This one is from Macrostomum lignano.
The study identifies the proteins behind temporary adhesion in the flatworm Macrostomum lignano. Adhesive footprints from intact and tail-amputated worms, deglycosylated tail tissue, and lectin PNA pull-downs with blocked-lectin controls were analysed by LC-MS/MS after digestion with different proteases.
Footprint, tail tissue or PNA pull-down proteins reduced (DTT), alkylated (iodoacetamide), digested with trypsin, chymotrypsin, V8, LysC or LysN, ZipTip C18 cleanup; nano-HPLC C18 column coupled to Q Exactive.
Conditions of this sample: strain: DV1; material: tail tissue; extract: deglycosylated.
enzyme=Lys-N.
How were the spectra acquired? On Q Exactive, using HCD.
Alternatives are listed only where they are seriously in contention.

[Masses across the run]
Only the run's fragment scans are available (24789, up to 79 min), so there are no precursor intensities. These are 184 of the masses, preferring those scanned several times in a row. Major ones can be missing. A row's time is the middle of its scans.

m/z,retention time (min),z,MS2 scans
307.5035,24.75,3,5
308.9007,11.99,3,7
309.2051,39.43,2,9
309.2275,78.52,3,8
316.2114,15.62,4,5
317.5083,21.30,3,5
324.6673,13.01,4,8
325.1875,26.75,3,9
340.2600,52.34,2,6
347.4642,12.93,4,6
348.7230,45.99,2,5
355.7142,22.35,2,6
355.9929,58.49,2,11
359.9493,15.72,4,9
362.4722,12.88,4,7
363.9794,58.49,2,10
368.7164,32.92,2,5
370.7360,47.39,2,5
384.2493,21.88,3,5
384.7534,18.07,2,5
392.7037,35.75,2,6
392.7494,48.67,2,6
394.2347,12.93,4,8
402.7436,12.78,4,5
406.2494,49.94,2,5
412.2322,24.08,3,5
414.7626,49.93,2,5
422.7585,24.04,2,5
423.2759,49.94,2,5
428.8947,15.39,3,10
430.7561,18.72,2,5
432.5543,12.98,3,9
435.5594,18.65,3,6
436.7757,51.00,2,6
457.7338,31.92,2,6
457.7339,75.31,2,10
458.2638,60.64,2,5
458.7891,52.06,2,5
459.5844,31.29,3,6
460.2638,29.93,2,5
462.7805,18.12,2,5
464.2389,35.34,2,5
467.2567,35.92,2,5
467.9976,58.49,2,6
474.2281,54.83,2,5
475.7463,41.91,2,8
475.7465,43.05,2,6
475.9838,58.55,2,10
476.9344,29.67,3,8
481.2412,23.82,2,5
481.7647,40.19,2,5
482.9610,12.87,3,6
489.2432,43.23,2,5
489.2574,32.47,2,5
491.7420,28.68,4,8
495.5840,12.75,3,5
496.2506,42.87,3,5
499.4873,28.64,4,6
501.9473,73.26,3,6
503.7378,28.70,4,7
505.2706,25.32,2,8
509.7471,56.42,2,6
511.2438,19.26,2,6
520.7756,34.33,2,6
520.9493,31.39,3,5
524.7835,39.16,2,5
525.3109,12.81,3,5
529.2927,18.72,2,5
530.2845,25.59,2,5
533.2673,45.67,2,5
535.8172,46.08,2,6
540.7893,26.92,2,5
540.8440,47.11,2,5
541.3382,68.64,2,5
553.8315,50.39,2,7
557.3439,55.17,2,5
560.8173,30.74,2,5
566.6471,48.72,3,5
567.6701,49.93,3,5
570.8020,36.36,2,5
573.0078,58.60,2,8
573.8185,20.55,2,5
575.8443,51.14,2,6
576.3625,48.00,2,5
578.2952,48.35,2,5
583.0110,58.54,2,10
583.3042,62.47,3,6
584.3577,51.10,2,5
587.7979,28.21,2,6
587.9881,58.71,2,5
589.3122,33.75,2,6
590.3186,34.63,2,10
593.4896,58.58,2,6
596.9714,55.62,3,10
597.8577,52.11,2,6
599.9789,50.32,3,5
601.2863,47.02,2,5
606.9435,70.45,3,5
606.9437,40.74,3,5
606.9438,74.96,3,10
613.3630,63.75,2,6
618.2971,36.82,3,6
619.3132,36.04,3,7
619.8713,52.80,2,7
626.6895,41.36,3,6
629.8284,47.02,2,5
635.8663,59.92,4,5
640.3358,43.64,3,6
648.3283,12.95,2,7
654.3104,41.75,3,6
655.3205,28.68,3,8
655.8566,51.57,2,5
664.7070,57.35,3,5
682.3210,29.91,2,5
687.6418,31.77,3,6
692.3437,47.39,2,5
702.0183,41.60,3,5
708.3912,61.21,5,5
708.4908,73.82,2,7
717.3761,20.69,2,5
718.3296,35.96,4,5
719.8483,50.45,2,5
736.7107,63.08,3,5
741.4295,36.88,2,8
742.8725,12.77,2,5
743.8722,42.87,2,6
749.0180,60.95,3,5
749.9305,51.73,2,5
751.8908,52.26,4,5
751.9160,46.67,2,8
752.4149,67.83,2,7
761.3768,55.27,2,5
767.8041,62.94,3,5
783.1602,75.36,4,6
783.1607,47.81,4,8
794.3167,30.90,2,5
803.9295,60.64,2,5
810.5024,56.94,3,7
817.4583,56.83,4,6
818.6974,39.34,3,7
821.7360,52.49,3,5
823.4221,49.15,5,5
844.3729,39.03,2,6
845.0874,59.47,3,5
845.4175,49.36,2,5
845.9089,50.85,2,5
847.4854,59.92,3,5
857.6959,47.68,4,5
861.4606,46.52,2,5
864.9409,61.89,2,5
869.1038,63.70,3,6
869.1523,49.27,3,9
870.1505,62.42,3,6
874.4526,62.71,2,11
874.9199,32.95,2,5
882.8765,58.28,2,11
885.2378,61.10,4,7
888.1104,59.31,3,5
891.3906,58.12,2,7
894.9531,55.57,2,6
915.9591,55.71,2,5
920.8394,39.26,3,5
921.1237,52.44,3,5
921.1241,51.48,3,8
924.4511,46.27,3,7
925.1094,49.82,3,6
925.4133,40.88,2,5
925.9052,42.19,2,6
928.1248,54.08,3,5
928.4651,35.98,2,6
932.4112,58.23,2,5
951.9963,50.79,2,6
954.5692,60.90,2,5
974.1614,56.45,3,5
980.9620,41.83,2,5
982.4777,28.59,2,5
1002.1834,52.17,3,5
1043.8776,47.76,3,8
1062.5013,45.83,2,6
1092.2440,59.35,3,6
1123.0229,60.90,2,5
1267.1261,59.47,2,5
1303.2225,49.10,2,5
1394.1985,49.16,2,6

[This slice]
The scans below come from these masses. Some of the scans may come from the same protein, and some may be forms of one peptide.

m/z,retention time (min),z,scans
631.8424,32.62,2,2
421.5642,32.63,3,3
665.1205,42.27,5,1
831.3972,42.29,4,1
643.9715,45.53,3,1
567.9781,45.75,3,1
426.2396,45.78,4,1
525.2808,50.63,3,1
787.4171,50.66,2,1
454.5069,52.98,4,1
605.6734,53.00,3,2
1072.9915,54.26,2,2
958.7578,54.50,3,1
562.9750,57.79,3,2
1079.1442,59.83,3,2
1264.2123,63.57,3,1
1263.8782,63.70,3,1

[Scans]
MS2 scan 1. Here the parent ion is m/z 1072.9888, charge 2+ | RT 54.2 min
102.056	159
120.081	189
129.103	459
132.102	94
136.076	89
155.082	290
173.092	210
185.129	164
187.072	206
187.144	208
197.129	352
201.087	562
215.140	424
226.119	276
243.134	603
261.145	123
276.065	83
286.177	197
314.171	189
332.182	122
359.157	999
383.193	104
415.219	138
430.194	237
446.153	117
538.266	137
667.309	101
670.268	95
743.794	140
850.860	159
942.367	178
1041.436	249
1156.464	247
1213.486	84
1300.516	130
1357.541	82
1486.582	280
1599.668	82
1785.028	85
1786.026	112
Ion assignments:
132.102	y1 +L
261.145	y2 +E
332.182	y3 +A
538.266	b4
667.309	b5 +E
942.367	b7 +C(cam)D
1041.436	b8 +V
1156.464	b9 +D
1213.486	b10 +G
1300.516	b11 +S
1357.541	b12 +G
1486.582	b13 +E
743.794	b13^2+
1599.668	b14 +I
850.860	b15^2+ +T
243.134	y2-18
314.171	y3-18
670.268	b12-18^2+
286.177	int TLA
359.157	int VDGS
415.219	int TLAE
102.056	Imm-E
120.081	Imm-F
Proposed peptides:
1) KFFDEC(cam)DVDGSGEITLAEL (confident, 99%)
From: Uncharacterized protein (BOX15_Mlig025708g1, A0A267GP30)

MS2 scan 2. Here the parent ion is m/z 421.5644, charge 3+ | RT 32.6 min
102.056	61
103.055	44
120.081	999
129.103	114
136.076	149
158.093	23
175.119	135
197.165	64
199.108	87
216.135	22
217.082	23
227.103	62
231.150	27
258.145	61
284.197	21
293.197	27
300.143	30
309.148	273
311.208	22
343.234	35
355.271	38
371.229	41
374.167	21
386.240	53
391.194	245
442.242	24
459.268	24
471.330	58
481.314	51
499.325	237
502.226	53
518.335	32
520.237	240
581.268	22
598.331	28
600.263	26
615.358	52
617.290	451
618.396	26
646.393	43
Ion assignments:
175.119	y1 +R
391.194	y3 +SE
520.237	y4 +E
617.290	y5 +P
309.148	y5^2+
216.135	b2 +KS
386.240	b4 +LG
499.325	b5 +L
646.393	b6 +F
158.093	y1-17
374.167	y3-17
502.226	y4-18
600.263	y5-17
300.143	y5-18^2+
199.108	b2-17
311.208	b3-18
481.314	b5-18
471.330	a5
618.396	a6
217.082	int ES
227.103	int PE
258.145	int SLG
284.197	int LGL
371.229	int SLGL
102.056	Imm-E
120.081	Imm-F
Proposed peptides:
1) KSLGLFPESER (confident, 99%)
From: Uncharacterized protein (BOX15_Mlig025708g1, A0A267GP30)

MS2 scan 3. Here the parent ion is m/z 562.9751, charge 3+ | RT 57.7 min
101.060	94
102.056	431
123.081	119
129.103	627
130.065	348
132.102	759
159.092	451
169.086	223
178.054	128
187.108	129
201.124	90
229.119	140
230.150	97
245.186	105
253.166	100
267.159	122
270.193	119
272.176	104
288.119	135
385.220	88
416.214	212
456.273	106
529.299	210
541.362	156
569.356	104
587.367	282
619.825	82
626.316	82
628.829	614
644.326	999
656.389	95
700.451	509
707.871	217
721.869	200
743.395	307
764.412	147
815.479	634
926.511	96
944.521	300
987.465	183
Ion assignments:
132.102	y1 +L
245.186	y2 +L
587.367	y4 +RW
700.451	y5 +L
815.479	y6 +D
944.521	y7 +E
230.150	b2 +KT
416.214	b4 +GE
529.299	b5 +I
644.326	b6 +D
743.395	b7 +V
987.465	b9 +ED
628.829	b11^2+ +LR
721.869	b12^2+ +W
569.356	y4-18
926.511	y7-18
626.316	b6-18
619.825	b11-18^2+
201.124	int ID-28
229.119	int ID
270.193	int LR
288.119	int TGE
385.220	int DLR
456.273	int LRW
102.056	Imm-E
159.092	Imm-W
Proposed peptides:
1) KTGEIDVEDLRWLL (confident, 99%)
From: EF-hand domain-containing protein (BOX15_Mlig012703g3, A0A267H0I8)

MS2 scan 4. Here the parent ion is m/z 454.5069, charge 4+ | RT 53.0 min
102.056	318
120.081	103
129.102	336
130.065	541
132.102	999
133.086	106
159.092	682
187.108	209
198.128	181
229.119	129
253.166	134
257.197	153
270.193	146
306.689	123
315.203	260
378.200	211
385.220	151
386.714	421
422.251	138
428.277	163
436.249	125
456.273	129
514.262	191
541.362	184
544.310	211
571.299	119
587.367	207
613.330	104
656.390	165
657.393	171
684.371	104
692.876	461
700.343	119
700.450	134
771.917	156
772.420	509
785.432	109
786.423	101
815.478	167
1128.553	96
Relative to scan 3, the neutral mass is about 128.10 Da heavier. Shared peaks include scan 3's y1, y4, y5 and y6. Moved by the same mass, divided by the ion's charge: that scan's b4 to 544.310 (b5 here), b5 to 657.393 (b6 here), b6 to 772.420 (b7 here), b11^2+ to 692.876 (b12^2+ here).
Ion assignments:
132.102	y1 +L
587.367	y4 +RWL
700.450	y5 +L
815.478	y6 +D
257.197	b2 +KK
129.102	b2^2+
544.310	b5 +TGE
657.393	b6 +I
772.420	b7 +D
386.714	b7^2+
436.249	b8^2+ +V
692.876	b12^2+
571.299	y9-17^2+
378.200	b7-17^2+
229.119	int ID
270.193	int LR
385.220	int DLR
456.273	int LRW
514.262	int EDLR
102.056	Imm-E
159.092	Imm-W
Proposed peptides:
1) KKTGEIDVEDLRWLL (confident, 99%)
From: EF-hand domain-containing protein (BOX15_Mlig012703g3, A0A267H0I8)

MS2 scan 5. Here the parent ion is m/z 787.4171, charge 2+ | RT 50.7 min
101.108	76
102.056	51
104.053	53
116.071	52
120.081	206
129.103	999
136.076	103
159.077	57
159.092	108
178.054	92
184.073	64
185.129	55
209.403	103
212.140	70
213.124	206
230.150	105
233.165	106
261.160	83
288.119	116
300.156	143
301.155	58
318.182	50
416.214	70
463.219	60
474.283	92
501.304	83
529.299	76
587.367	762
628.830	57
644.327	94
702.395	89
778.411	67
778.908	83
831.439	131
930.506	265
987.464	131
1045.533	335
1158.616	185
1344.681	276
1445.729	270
Compared with scan 3, this peptide measures about 113.08 Da lighter. The peaks in common include scan 3's b2, b4, b5, b6, b9 and b11^2+. Moved by the same mass: that scan's y4 to 474.283 (y3 here), y5 to 587.367 (y4 here), y6 to 702.395 (y5 here), y7 to 831.439 (y6 here).
Ion assignments:
318.182	y2 +WL
474.283	y3 +R
587.367	y4 +L
702.395	y5 +D
831.439	y6 +E
930.506	y7 +V
1045.533	y8 +D
1158.616	y9 +I
1344.681	y11 +GE
1445.729	y12 +T
230.150	b2 +KT
416.214	b4 +GE
529.299	b5 +I
644.327	b6 +D
987.464	b9 +VED
628.830	b11^2+ +LR
212.140	b2-18
213.124	b2-17
101.108	a1
501.304	a5
778.411	parent-18^2+
778.908	parent-17^2+
159.077	int TG
288.119	int TGE
300.156	int GEI
102.056	Imm-E
159.092	Imm-W
Proposed peptides:
1) KTGEIDVEDLRWL (confident, 99%)
From: EF-hand domain-containing protein (BOX15_Mlig012703g3, A0A267H0I8)

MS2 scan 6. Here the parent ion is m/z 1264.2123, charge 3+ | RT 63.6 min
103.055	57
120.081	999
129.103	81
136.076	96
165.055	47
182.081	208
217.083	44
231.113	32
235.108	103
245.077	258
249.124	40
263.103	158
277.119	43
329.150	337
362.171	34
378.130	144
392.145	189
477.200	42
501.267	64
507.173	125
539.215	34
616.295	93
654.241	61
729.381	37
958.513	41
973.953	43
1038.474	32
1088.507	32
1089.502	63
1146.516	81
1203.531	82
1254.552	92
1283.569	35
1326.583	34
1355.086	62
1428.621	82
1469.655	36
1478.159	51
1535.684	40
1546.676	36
Ion assignments:
182.081	y1 +Y
329.150	y2 +F
501.267	b5
616.295	b6 +D
729.381	b7 +L
1088.507	b10 +TEE
1203.531	b11 +D
1546.676	b14 +IDD
973.953	b17^2+ +MIR
1038.474	b18^2+ +E
1146.516	b20^2+ +TD
1254.552	b22^2+ +TD
1326.583	b24^2+ +GS
1355.086	b25^2+ +G
1428.621	b26^2+ +F
1478.159	b27^2+ +V
1535.684	b28^2+ +D
1469.655	b27-17^2+
217.083	int TD
235.108	int DF-28
245.077	int ED
249.124	int EF-28
263.103	int DF
277.119	int EF
362.171	int FVD
378.130	int DFD
392.145	int FDE
477.200	int VDFD
507.173	int DFDE
539.215	int FDEF
120.081	Imm-F
136.076	Imm-Y
1089.502	b10 13C
Proposed peptides:
1) KSLGDDLTEEDIDDMIRETDTDGSGFVDFDEFY via the M+1 peak (confident, 99%)
From: EF-hand domain-containing protein (BOX15_Mlig012703g3, A0A267H0I8)

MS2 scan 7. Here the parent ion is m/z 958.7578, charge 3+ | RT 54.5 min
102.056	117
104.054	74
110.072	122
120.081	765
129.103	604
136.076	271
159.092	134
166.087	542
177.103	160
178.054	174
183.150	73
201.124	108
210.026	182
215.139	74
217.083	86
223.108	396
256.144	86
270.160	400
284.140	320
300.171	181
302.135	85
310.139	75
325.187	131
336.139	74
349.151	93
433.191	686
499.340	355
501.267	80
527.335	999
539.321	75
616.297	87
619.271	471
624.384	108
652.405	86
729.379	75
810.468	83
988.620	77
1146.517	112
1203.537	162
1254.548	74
Ion assignments:
166.087	y1 +F
223.108	y2 +G
310.139	y3 +S
501.267	b5
616.297	b6 +D
729.379	b7 +L
1203.537	b11
1146.517	b20^2+
1254.548	b22^2+ +TD
349.151	y4-18
102.056	Imm-E
104.054	Imm-M
120.081	Imm-F
Proposed peptides:
1) KSLGDDLTEEDIDDMIRETDTDGSGF (probable, 90%)
From: EF-hand domain-containing protein (BOX15_Mlig012703g3, A0A267H0I8)

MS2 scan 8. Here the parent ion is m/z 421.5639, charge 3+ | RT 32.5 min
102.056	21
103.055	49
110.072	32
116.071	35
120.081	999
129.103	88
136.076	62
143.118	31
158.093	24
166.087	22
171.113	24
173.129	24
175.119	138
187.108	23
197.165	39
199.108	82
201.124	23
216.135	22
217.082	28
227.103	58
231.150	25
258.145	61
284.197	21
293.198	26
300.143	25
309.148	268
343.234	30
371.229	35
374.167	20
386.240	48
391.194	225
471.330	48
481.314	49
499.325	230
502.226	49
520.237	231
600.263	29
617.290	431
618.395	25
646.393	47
Same precursor as scan 2 and at about the same time. The peaks in common include scan 2's b4, b5, b6, y1, y3, y4, y5 and y5^2+.
Ion assignments:
175.119	y1 +R
391.194	y3 +SE
520.237	y4 +E
617.290	y5 +P
309.148	y5^2+
216.135	b2 +KS
386.240	b4 +LG
499.325	b5 +L
646.393	b6 +F
158.093	y1-17
374.167	y3-17
502.226	y4-18
600.263	y5-17
300.143	y5-18^2+
199.108	b2-17
481.314	b5-18
471.330	a5
618.395	a6
143.118	int LG-28
171.113	int LG
173.129	int SL-28
201.124	int SL
217.082	int ES
227.103	int PE
258.145	int SLG
284.197	int LGL
371.229	int SLGL
102.056	Imm-E
120.081	Imm-F
Proposed peptides:
1) KSLGLFPESER (confident, 99%)
From: Uncharacterized protein (BOX15_Mlig025708g1, A0A267GP30)

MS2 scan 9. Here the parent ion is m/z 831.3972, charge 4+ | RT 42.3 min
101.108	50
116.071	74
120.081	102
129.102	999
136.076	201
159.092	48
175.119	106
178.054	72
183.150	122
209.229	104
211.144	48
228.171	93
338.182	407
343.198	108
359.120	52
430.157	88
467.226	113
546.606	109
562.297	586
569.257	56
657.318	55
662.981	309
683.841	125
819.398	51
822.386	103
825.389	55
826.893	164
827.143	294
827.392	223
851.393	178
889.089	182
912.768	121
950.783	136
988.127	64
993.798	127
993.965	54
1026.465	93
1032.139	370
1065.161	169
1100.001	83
Ion assignments:
175.119	y1 +R
338.182	y2 +Y
467.226	y3 +E
825.389	y6 +SRD
562.297	y9^2+ +GKI
683.841	y11^2+ +QD
819.398	y13^2+ +RD
546.606	y13^3+
993.965	y16^2+ +SFD
662.981	y16^3+
822.386	y20^3+
851.393	y21^3+ +S
889.089	y22^3+ +L
912.768	y23^3+ +A
950.783	y24^3+ +N
993.798	y25^3+ +E
1032.139	y26^3+ +D
1065.161	y27^3+ +V
228.171	b2 +KV
343.198	b3 +D
657.318	b6 +ENA
1100.001	b19^2+
211.144	b2-17
569.257	b5-17
101.108	a1
826.893	parent-17^4+
359.120	int DEN
430.157	int DENA
120.081	Imm-F
136.076	Imm-Y
827.143	parent-17^4+ 13C
827.392	parent-17^4+ 13C2
Proposed peptides:
1) KVDENALSSYIDSFDRDQDGKISRDEYR via the M+1 peak (confident, 99%)
From: Uncharacterized protein (BOX15_Mlig025708g1, A0A267GP30)

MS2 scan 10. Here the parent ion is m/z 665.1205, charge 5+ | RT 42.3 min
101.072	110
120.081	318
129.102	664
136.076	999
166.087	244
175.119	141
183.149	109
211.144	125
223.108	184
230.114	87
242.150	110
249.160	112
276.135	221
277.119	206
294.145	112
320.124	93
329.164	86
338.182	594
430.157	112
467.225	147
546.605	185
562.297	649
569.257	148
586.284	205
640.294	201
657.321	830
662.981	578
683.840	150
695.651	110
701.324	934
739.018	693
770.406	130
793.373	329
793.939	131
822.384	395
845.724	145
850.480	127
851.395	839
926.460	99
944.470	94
Ion assignments:
175.119	y1 +R
338.182	y2 +Y
467.225	y3 +E
562.297	y9^2+
683.840	y11^2+ +QD
546.605	y13^3+ +RD
662.981	y16^3+ +SFD
701.324	y17^3+ +D
739.018	y18^3+ +I
793.373	y19^3+ +Y
822.384	y20^3+ +S
851.395	y21^3+ +S
586.284	b5
657.321	b6 +A
329.164	b6^2+
770.406	b7 +L
944.470	b9 +SS
211.144	b2-17
569.257	b5-17
640.294	b6-17
926.460	b9-18
430.157	int DENA
101.072	Imm-Q
120.081	Imm-F
136.076	Imm-Y
Proposed peptides:
1) KVDENALSSYIDSFDRDQDGKISRDEYR (confident, 99%)
From: Uncharacterized protein (BOX15_Mlig025708g1, A0A267GP30)

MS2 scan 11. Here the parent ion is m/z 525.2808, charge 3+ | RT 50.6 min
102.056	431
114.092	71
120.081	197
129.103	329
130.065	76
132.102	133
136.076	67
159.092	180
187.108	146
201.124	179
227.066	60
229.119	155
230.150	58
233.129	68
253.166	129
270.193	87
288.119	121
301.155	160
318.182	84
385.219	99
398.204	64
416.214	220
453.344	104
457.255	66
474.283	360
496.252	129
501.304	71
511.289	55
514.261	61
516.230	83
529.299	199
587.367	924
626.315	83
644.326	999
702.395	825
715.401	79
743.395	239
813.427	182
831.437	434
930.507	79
Same neutral mass as scan 5, in a different charge state and at about the same time. The peaks in common include scan 5's b5, b6, y2, y3, y4, y5, y6 and y7.
Ion assignments:
132.102	y1 +L
318.182	y2 +W
474.283	y3 +R
587.367	y4 +L
702.395	y5 +D
831.437	y6 +E
930.507	y7 +V
230.150	b2 +KT
416.214	b4 +GE
529.299	b5 +I
644.326	b6 +D
743.395	b7 +V
114.092	y1-18
457.255	y3-17
813.427	y6-18
514.261	y8-18^2+
398.204	b4-18
511.289	b5-18
626.315	b6-18
501.304	a5
715.401	a7
201.124	int ID-28
229.119	int ID
270.193	int LR
288.119	int TGE
385.219	int DLR
102.056	Imm-E
159.092	Imm-W
Proposed peptides:
1) KTGEIDVEDLRWL (confident, 99%)
From: EF-hand domain-containing protein (BOX15_Mlig012703g3, A0A267H0I8)

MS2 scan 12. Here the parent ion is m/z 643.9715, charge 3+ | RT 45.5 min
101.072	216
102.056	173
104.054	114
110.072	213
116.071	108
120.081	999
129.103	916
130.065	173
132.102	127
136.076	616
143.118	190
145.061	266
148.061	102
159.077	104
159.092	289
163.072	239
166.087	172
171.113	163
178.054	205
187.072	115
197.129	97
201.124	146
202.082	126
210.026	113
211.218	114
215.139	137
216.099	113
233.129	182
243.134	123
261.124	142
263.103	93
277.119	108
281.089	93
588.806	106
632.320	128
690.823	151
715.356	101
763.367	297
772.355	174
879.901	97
Ion assignments:
163.072	y2 +SG
588.806	b10^2+
632.320	b11^2+ +S
763.367	b13^2+ +FD
145.061	y2-18
202.082	y3-18
102.056	Imm-E
104.054	Imm-M
120.081	Imm-F
159.092	Imm-W
Proposed peptides:
1) KAMAWRGVFESFDANGSG (possible, 60%)
2) other (possible, 40%)
From: Uncharacterized protein (BOX15_Mlig025708g1, A0A267GP30), if the peptide is right

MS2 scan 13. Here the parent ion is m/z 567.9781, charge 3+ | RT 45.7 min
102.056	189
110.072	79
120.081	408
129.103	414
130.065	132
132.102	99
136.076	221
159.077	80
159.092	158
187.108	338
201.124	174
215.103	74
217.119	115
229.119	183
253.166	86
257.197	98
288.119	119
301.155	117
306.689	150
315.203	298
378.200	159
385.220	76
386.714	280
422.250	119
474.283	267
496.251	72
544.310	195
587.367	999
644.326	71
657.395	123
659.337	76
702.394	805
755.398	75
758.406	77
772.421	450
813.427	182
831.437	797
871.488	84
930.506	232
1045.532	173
Compared with scan 4, this peptide measures about 113.09 Da lighter. Shared peaks include that scan's b2, b2^2+, b5, b6, b7, b7^2+ and y1. Shifted by that mass: that scan's y4 to 474.283 (y3 here), y5 to 587.367 (y4 here), y6 to 702.394 (y5 here).
Ion assignments:
132.102	y1 +L
474.283	y3 +RW
587.367	y4 +L
702.394	y5 +D
831.437	y6 +E
930.506	y7 +V
1045.532	y8 +D
257.197	b2 +KK
129.103	b2^2+
544.310	b5 +TGE
657.395	b6 +I
772.421	b7 +D
386.714	b7^2+
871.488	b8 +V
813.427	y6-18
755.398	b7-17
378.200	b7-17^2+
159.077	int TG
187.108	int DV-28
201.124	int ID-28
215.103	int DV
229.119	int ID
288.119	int TGE
385.220	int DLR
102.056	Imm-E
159.092	Imm-W
Proposed peptides:
1) KKTGEIDVEDLRWL (confident, 99%)
From: EF-hand domain-containing protein (BOX15_Mlig012703g3, A0A267H0I8)

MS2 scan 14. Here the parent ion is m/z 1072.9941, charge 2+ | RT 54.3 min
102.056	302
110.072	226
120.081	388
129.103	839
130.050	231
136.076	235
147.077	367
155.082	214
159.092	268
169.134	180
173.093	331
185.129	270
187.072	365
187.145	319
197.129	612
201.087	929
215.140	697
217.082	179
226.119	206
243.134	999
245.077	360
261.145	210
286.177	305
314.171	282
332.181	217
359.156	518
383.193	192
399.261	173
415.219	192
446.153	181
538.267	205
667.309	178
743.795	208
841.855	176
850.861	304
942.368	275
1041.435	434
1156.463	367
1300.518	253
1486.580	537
Same precursor as scan 1 and at about the same time. Shared peaks include scan 1's b8, b9, b11, b13, b13^2+, b15^2+, y2 and y3.
Ion assignments:
261.145	y2 +EL
332.181	y3 +A
538.267	b4
667.309	b5 +E
942.368	b7 +C(cam)D
1041.435	b8 +V
1156.463	b9 +D
1300.518	b11 +GS
1486.580	b13 +GE
743.795	b13^2+
850.861	b15^2+ +IT
243.134	y2-18
314.171	y3-18
841.855	b15-18^2+
286.177	int TLA
359.156	int VDGS
399.261	int ITLA
415.219	int TLAE
102.056	Imm-E
120.081	Imm-F
Proposed peptides:
1) KFFDEC(cam)DVDGSGEITLAEL (confident, 99%)
From: Uncharacterized protein (BOX15_Mlig025708g1, A0A267GP30)

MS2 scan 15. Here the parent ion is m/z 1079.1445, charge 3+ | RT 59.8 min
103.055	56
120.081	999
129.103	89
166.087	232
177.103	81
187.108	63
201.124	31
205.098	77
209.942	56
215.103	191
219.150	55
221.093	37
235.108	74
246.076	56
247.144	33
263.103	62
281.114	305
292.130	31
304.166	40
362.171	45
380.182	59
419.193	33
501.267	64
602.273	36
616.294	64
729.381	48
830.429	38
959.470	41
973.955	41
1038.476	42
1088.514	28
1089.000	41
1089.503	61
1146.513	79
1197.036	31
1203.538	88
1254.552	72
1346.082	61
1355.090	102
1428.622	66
Against scan 7, the neutral mass is about 361.16 Da heavier. Shared peaks include that scan's b5, b6, b7, b11, b20^2+, b22^2+ and y1.
Ion assignments:
166.087	y1 +F
281.114	y2 +D
380.182	y3 +V
501.267	b5
616.294	b6 +D
729.381	b7 +L
830.429	b8 +T
959.470	b9 +E
1088.514	b10 +E
1203.538	b11 +D
602.273	b11^2+
973.955	b17^2+
1038.476	b18^2+ +E
1089.000	b19^2+ +T
1146.513	b20^2+ +D
1197.036	b21^2+ +T
1254.552	b22^2+ +D
1355.090	b25^2+ +GSG
1428.622	b26^2+ +F
263.103	y2-18
362.171	y3-18
1346.082	b25-18^2+
177.103	int GF-28
187.108	int VD-28
201.124	int SL
205.098	int GF
215.103	int VD
219.150	int FV-28
247.144	int FV
292.130	int SGF
304.166	int GFV
419.193	int GFVD
120.081	Imm-F
1089.503	b19^2+ 13C
Proposed peptides:
1) KSLGDDLTEEDIDDMIRETDTDGSGFVDF (confident, 99%)
From: EF-hand domain-containing protein (BOX15_Mlig012703g3, A0A267H0I8)

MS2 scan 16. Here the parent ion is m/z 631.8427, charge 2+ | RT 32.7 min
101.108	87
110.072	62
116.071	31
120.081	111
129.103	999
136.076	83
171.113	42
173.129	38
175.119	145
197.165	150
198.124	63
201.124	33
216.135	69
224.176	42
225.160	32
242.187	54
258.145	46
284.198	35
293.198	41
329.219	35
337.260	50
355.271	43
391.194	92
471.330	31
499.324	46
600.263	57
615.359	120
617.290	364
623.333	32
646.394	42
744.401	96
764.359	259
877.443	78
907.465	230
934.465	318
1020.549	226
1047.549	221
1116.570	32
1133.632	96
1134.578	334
Same neutral mass as scan 2, at another charge and at about the same time. Shared peaks include scan 2's b2, b5, b6, y1, y3 and y5.
Ion assignments:
175.119	y1 +R
391.194	y3 +SE
617.290	y5 +PE
764.359	y6 +F
877.443	y7 +L
934.465	y8 +G
1047.549	y9 +L
1134.578	y10 +S
216.135	b2 +KS
329.219	b3 +L
499.324	b5 +GL
646.394	b6 +F
600.263	y5-17
1116.570	y10-18
198.124	b2-18
101.108	a1
471.330	a5
623.333	parent-17^2+
171.113	int LG
173.129	int SL-28
201.124	int SL
258.145	int SLG
284.198	int LGL
120.081	Imm-F
Proposed peptides:
1) KSLGLFPESER (confident, 99%)
From: Uncharacterized protein (BOX15_Mlig025708g1, A0A267GP30)

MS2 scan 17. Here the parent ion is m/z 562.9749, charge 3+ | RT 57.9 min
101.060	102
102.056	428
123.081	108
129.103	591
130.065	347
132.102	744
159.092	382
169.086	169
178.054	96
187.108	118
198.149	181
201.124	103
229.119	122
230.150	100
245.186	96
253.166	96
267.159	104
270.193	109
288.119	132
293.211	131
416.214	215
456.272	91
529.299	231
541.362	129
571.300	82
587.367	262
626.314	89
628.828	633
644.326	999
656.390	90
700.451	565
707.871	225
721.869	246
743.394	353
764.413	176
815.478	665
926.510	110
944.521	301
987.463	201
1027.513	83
The same precursor as scan 3 and at about the same time. Shared peaks include scan 3's b11^2+, b12^2+, y1, y2, y4, y5, y6 and y7.
Ion assignments:
132.102	y1 +L
245.186	y2 +L
587.367	y4 +RW
700.451	y5 +L
815.478	y6 +D
944.521	y7 +E
230.150	b2 +KT
416.214	b4 +GE
529.299	b5 +I
644.326	b6 +D
743.394	b7 +V
987.463	b9 +ED
628.828	b11^2+ +LR
721.869	b12^2+ +W
926.510	y7-18
571.300	y9-17^2+
626.314	b6-18
201.124	int ID-28
229.119	int ID
270.193	int LR
288.119	int TGE
456.272	int LRW
102.056	Imm-E
159.092	Imm-W
Proposed peptides:
1) KTGEIDVEDLRWLL (confident, 99%)
From: EF-hand domain-containing protein (BOX15_Mlig012703g3, A0A267H0I8)

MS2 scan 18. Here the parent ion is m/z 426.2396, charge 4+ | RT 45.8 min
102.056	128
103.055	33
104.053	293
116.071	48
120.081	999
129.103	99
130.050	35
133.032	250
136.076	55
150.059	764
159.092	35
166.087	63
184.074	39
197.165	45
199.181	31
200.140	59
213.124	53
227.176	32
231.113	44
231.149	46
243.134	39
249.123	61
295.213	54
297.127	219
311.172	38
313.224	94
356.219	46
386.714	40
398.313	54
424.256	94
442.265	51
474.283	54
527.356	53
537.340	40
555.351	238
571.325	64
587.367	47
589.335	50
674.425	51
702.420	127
The same neutral mass as scan 13, in a different charge state and at about the same time. The peaks in common include scan 13's b2^2+, b7^2+, y3 and y4.
Ion assignments:
474.283	y3 +RWL
587.367	y4 +L
129.103	b2^2+ +KK
386.714	b7^2+
102.056	Imm-E
159.092	Imm-W
Proposed peptides:
1) KKTGEIDVEDLRWL (likely, 75%)
2) other (unlikely, 25%)
From: EF-hand domain-containing protein (BOX15_Mlig012703g3, A0A267H0I8), if the peptide is right

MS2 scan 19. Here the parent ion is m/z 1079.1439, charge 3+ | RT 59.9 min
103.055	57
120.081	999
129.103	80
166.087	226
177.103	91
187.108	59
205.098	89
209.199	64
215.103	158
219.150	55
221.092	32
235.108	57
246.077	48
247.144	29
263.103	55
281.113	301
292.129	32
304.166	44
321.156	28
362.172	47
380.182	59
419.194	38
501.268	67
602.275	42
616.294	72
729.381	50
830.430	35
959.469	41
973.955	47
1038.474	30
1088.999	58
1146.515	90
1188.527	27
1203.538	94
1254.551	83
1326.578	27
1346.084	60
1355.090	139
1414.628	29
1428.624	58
Same precursor as scan 15 and at about the same time. Recurring here: that scan's b19^2+, b20^2+, b22^2+, b25^2+, b26^2+, y1, y2 and y3.
Ion assignments:
166.087	y1 +F
281.113	y2 +D
380.182	y3 +V
501.268	b5
616.294	b6 +D
729.381	b7 +L
830.430	b8 +T
959.469	b9 +E
1203.538	b11 +ED
602.275	b11^2+
973.955	b17^2+
1038.474	b18^2+ +E
1088.999	b19^2+ +T
1146.515	b20^2+ +D
1254.551	b22^2+ +TD
1326.578	b24^2+ +GS
1355.090	b25^2+ +G
1428.624	b26^2+ +F
263.103	y2-18
362.172	y3-18
1414.628	b13-17
1188.527	b21-17^2+
1346.084	b25-18^2+
177.103	int GF-28
187.108	int VD-28
205.098	int GF
215.103	int VD
219.150	int FV-28
247.144	int FV
292.129	int SGF
304.166	int GFV
419.194	int GFVD
120.081	Imm-F
Proposed peptides:
1) KSLGDDLTEEDIDDMIRETDTDGSGFVDF (confident, 99%)
From: EF-hand domain-containing protein (BOX15_Mlig012703g3, A0A267H0I8)

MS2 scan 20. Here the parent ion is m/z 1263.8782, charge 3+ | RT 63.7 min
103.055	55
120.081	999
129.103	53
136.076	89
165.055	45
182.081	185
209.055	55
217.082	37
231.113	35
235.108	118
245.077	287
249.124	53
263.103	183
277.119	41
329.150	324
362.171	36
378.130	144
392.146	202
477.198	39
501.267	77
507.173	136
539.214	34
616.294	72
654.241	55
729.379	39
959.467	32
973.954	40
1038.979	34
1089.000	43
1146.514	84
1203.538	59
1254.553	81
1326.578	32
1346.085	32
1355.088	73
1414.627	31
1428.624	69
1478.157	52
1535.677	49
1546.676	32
Relative to scan 15, this peptide measures about 554.20 Da heavier. Recurring here: that scan's b9, b11, b17^2+, b19^2+, b20^2+, b22^2+, b25^2+ and b26^2+.
Ion assignments:
182.081	y1 +Y
329.150	y2 +F
501.267	b5
616.294	b6 +D
729.379	b7 +L
959.467	b9 +TE
1203.538	b11 +ED
1546.676	b14 +IDD
973.954	b17^2+ +MIR
1089.000	b19^2+ +ET
1146.514	b20^2+ +D
1254.553	b22^2+ +TD
1326.578	b24^2+ +GS
1355.088	b25^2+ +G
1428.624	b26^2+ +F
1478.157	b27^2+ +V
1535.677	b28^2+ +D
1414.627	b13-17
1346.085	b25-18^2+
217.082	int TD
235.108	int DF-28
245.077	int ED
249.124	int EF-28
263.103	int DF
277.119	int EF
362.171	int FVD
378.130	int DFD
392.146	int FDE
477.198	int VDFD
507.173	int DFDE
539.214	int FDEF
120.081	Imm-F
136.076	Imm-Y
Proposed peptides:
1) KSLGDDLTEEDIDDMIRETDTDGSGFVDFDEFY (confident, 99%)
From: EF-hand domain-containing protein (BOX15_Mlig012703g3, A0A267H0I8)

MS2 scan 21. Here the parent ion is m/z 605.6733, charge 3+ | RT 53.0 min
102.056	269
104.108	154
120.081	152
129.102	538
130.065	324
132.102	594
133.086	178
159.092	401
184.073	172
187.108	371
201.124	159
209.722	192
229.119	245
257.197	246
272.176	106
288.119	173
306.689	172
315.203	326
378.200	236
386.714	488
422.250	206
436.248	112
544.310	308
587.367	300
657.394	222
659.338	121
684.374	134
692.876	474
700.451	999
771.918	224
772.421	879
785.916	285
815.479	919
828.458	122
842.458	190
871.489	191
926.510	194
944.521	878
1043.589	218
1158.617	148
Same neutral mass as scan 4, in a different charge state and at about the same time. The peaks in common include that scan's b7, b7^2+, b8^2+, b12^2+, y1, y4, y5 and y6.
Ion assignments:
132.102	y1 +L
587.367	y4 +RWL
700.451	y5 +L
815.479	y6 +D
944.521	y7 +E
1043.589	y8 +V
1158.617	y9 +D
257.197	b2 +KK
129.102	b2^2+
544.310	b5 +TGE
657.394	b6 +I
772.421	b7 +D
386.714	b7^2+
871.489	b8 +V
436.248	b8^2+
692.876	b12^2+
785.916	b13^2+ +W
842.458	b14^2+ +L
926.510	y7-18
378.200	b7-17^2+
201.124	int ID-28
229.119	int ID
288.119	int TGE
102.056	Imm-E
159.092	Imm-W
Proposed peptides:
1) KKTGEIDVEDLRWLL (confident, 99%)
From: EF-hand domain-containing protein (BOX15_Mlig012703g3, A0A267H0I8)

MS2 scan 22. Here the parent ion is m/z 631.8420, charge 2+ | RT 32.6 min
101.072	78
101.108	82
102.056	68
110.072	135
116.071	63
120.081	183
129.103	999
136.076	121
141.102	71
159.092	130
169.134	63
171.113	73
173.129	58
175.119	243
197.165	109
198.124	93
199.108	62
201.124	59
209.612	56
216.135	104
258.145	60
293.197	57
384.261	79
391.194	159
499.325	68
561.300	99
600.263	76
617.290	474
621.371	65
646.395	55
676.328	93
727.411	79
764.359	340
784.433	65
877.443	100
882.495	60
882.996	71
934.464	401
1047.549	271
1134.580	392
Same neutral mass as scan 8, in a different charge state and at about the same time. Shared peaks include that scan's b2, b5, b6, y1, y3 and y5.
Ion assignments:
175.119	y1 +R
391.194	y3 +SE
617.290	y5 +PE
764.359	y6 +F
877.443	y7 +L
934.464	y8 +G
1047.549	y9 +L
1134.580	y10 +S
216.135	b2 +KS
499.325	b5 +LGL
646.395	b6 +F
600.263	y5-17
198.124	b2-18
199.108	b2-17
101.108	a1
171.113	int LG
173.129	int SL-28
201.124	int SL
258.145	int SLG
102.056	Imm-E
120.081	Imm-F
Proposed peptides:
1) KSLGLFPESER (confident, 99%)
From: Uncharacterized protein (BOX15_Mlig025708g1, A0A267GP30)

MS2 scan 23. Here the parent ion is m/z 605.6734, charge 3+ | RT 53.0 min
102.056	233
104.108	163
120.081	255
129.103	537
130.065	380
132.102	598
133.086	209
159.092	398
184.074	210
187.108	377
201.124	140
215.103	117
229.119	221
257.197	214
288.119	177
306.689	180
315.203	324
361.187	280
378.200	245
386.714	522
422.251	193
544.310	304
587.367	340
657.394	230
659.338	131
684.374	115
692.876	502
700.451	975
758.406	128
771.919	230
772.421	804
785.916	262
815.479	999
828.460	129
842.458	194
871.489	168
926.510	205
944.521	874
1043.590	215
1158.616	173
The same neutral mass as scan 4, at another charge and at about the same time. Recurring here: that scan's b6, b7, b7^2+, b12^2+, y1, y4, y5 and y6.
Ion assignments:
132.102	y1 +L
587.367	y4 +RWL
700.451	y5 +L
815.479	y6 +D
944.521	y7 +E
1043.590	y8 +V
1158.616	y9 +D
257.197	b2 +KK
129.103	b2^2+
544.310	b5 +TGE
657.394	b6 +I
772.421	b7 +D
386.714	b7^2+
871.489	b8 +V
692.876	b12^2+
785.916	b13^2+ +W
842.458	b14^2+ +L
926.510	y7-18
378.200	b7-17^2+
187.108	int DV-28
201.124	int ID-28
215.103	int DV
229.119	int ID
288.119	int TGE
102.056	Imm-E
159.092	Imm-W
Proposed peptides:
1) KKTGEIDVEDLRWLL (confident, 99%)
From: EF-hand domain-containing protein (BOX15_Mlig012703g3, A0A267H0I8)

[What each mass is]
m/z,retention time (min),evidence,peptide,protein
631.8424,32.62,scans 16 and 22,KSLGLFPESER,Uncharacterized protein (A0A267GP30)
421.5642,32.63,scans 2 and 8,KSLGLFPESER,Uncharacterized protein (A0A267GP30)
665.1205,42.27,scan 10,KVDENALSSYIDSFDRDQDGKISRDEYR,Uncharacterized protein (A0A267GP30)
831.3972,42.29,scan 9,KVDENALSSYIDSFDRDQDGKISRDEYR via the M+1 peak,Uncharacterized protein (A0A267GP30)
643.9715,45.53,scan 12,KAMAWRGVFESFDANGSG (uncertain),"Uncharacterized protein (A0A267GP30), if the peptide is right"
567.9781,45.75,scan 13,KKTGEIDVEDLRWL,EF-hand domain-containing protein (A0A267H0I8)
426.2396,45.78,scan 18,KKTGEIDVEDLRWL (uncertain),"EF-hand domain-containing protein (A0A267H0I8), if the peptide is right"
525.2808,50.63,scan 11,KTGEIDVEDLRWL,EF-hand domain-containing protein (A0A267H0I8)
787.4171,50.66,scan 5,KTGEIDVEDLRWL,EF-hand domain-containing protein (A0A267H0I8)
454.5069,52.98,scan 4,KKTGEIDVEDLRWLL,EF-hand domain-containing protein (A0A267H0I8)
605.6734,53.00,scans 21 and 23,KKTGEIDVEDLRWLL,EF-hand domain-containing protein (A0A267H0I8)
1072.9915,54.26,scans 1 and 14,KFFDEC(cam)DVDGSGEITLAEL,Uncharacterized protein (A0A267GP30)
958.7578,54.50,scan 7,KSLGDDLTEEDIDDMIRETDTDGSGF,EF-hand domain-containing protein (A0A267H0I8)
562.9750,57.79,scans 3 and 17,KTGEIDVEDLRWLL,EF-hand domain-containing protein (A0A267H0I8)
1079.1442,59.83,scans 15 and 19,KSLGDDLTEEDIDDMIRETDTDGSGFVDF,EF-hand domain-containing protein (A0A267H0I8)
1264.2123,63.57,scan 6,KSLGDDLTEEDIDDMIRETDTDGSGFVDFDEFY via the M+1 peak,EF-hand domain-containing protein (A0A267H0I8)
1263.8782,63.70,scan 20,KSLGDDLTEEDIDDMIRETDTDGSGFVDFDEFY,EF-hand domain-containing protein (A0A267H0I8)

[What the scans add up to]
- Scans 1, 2, 8, 9, 10, 14, 16 and 22: 3 peptides of Uncharacterized protein (BOX15_Mlig025708g1, A0A267GP30). These scans cover residues 9-27 and 35-73 of its 144 residues. Scan 12 may belong here too.
- Scans 3, 4, 5, 6, 7, 11, 13, 15, 17, 19, 20, 21 and 23: 7 peptides of EF-hand domain-containing protein (BOX15_Mlig012703g3, A0A267H0I8). These scans cover residues 135-182 of its 188 residues. Scan 18 may belong here too.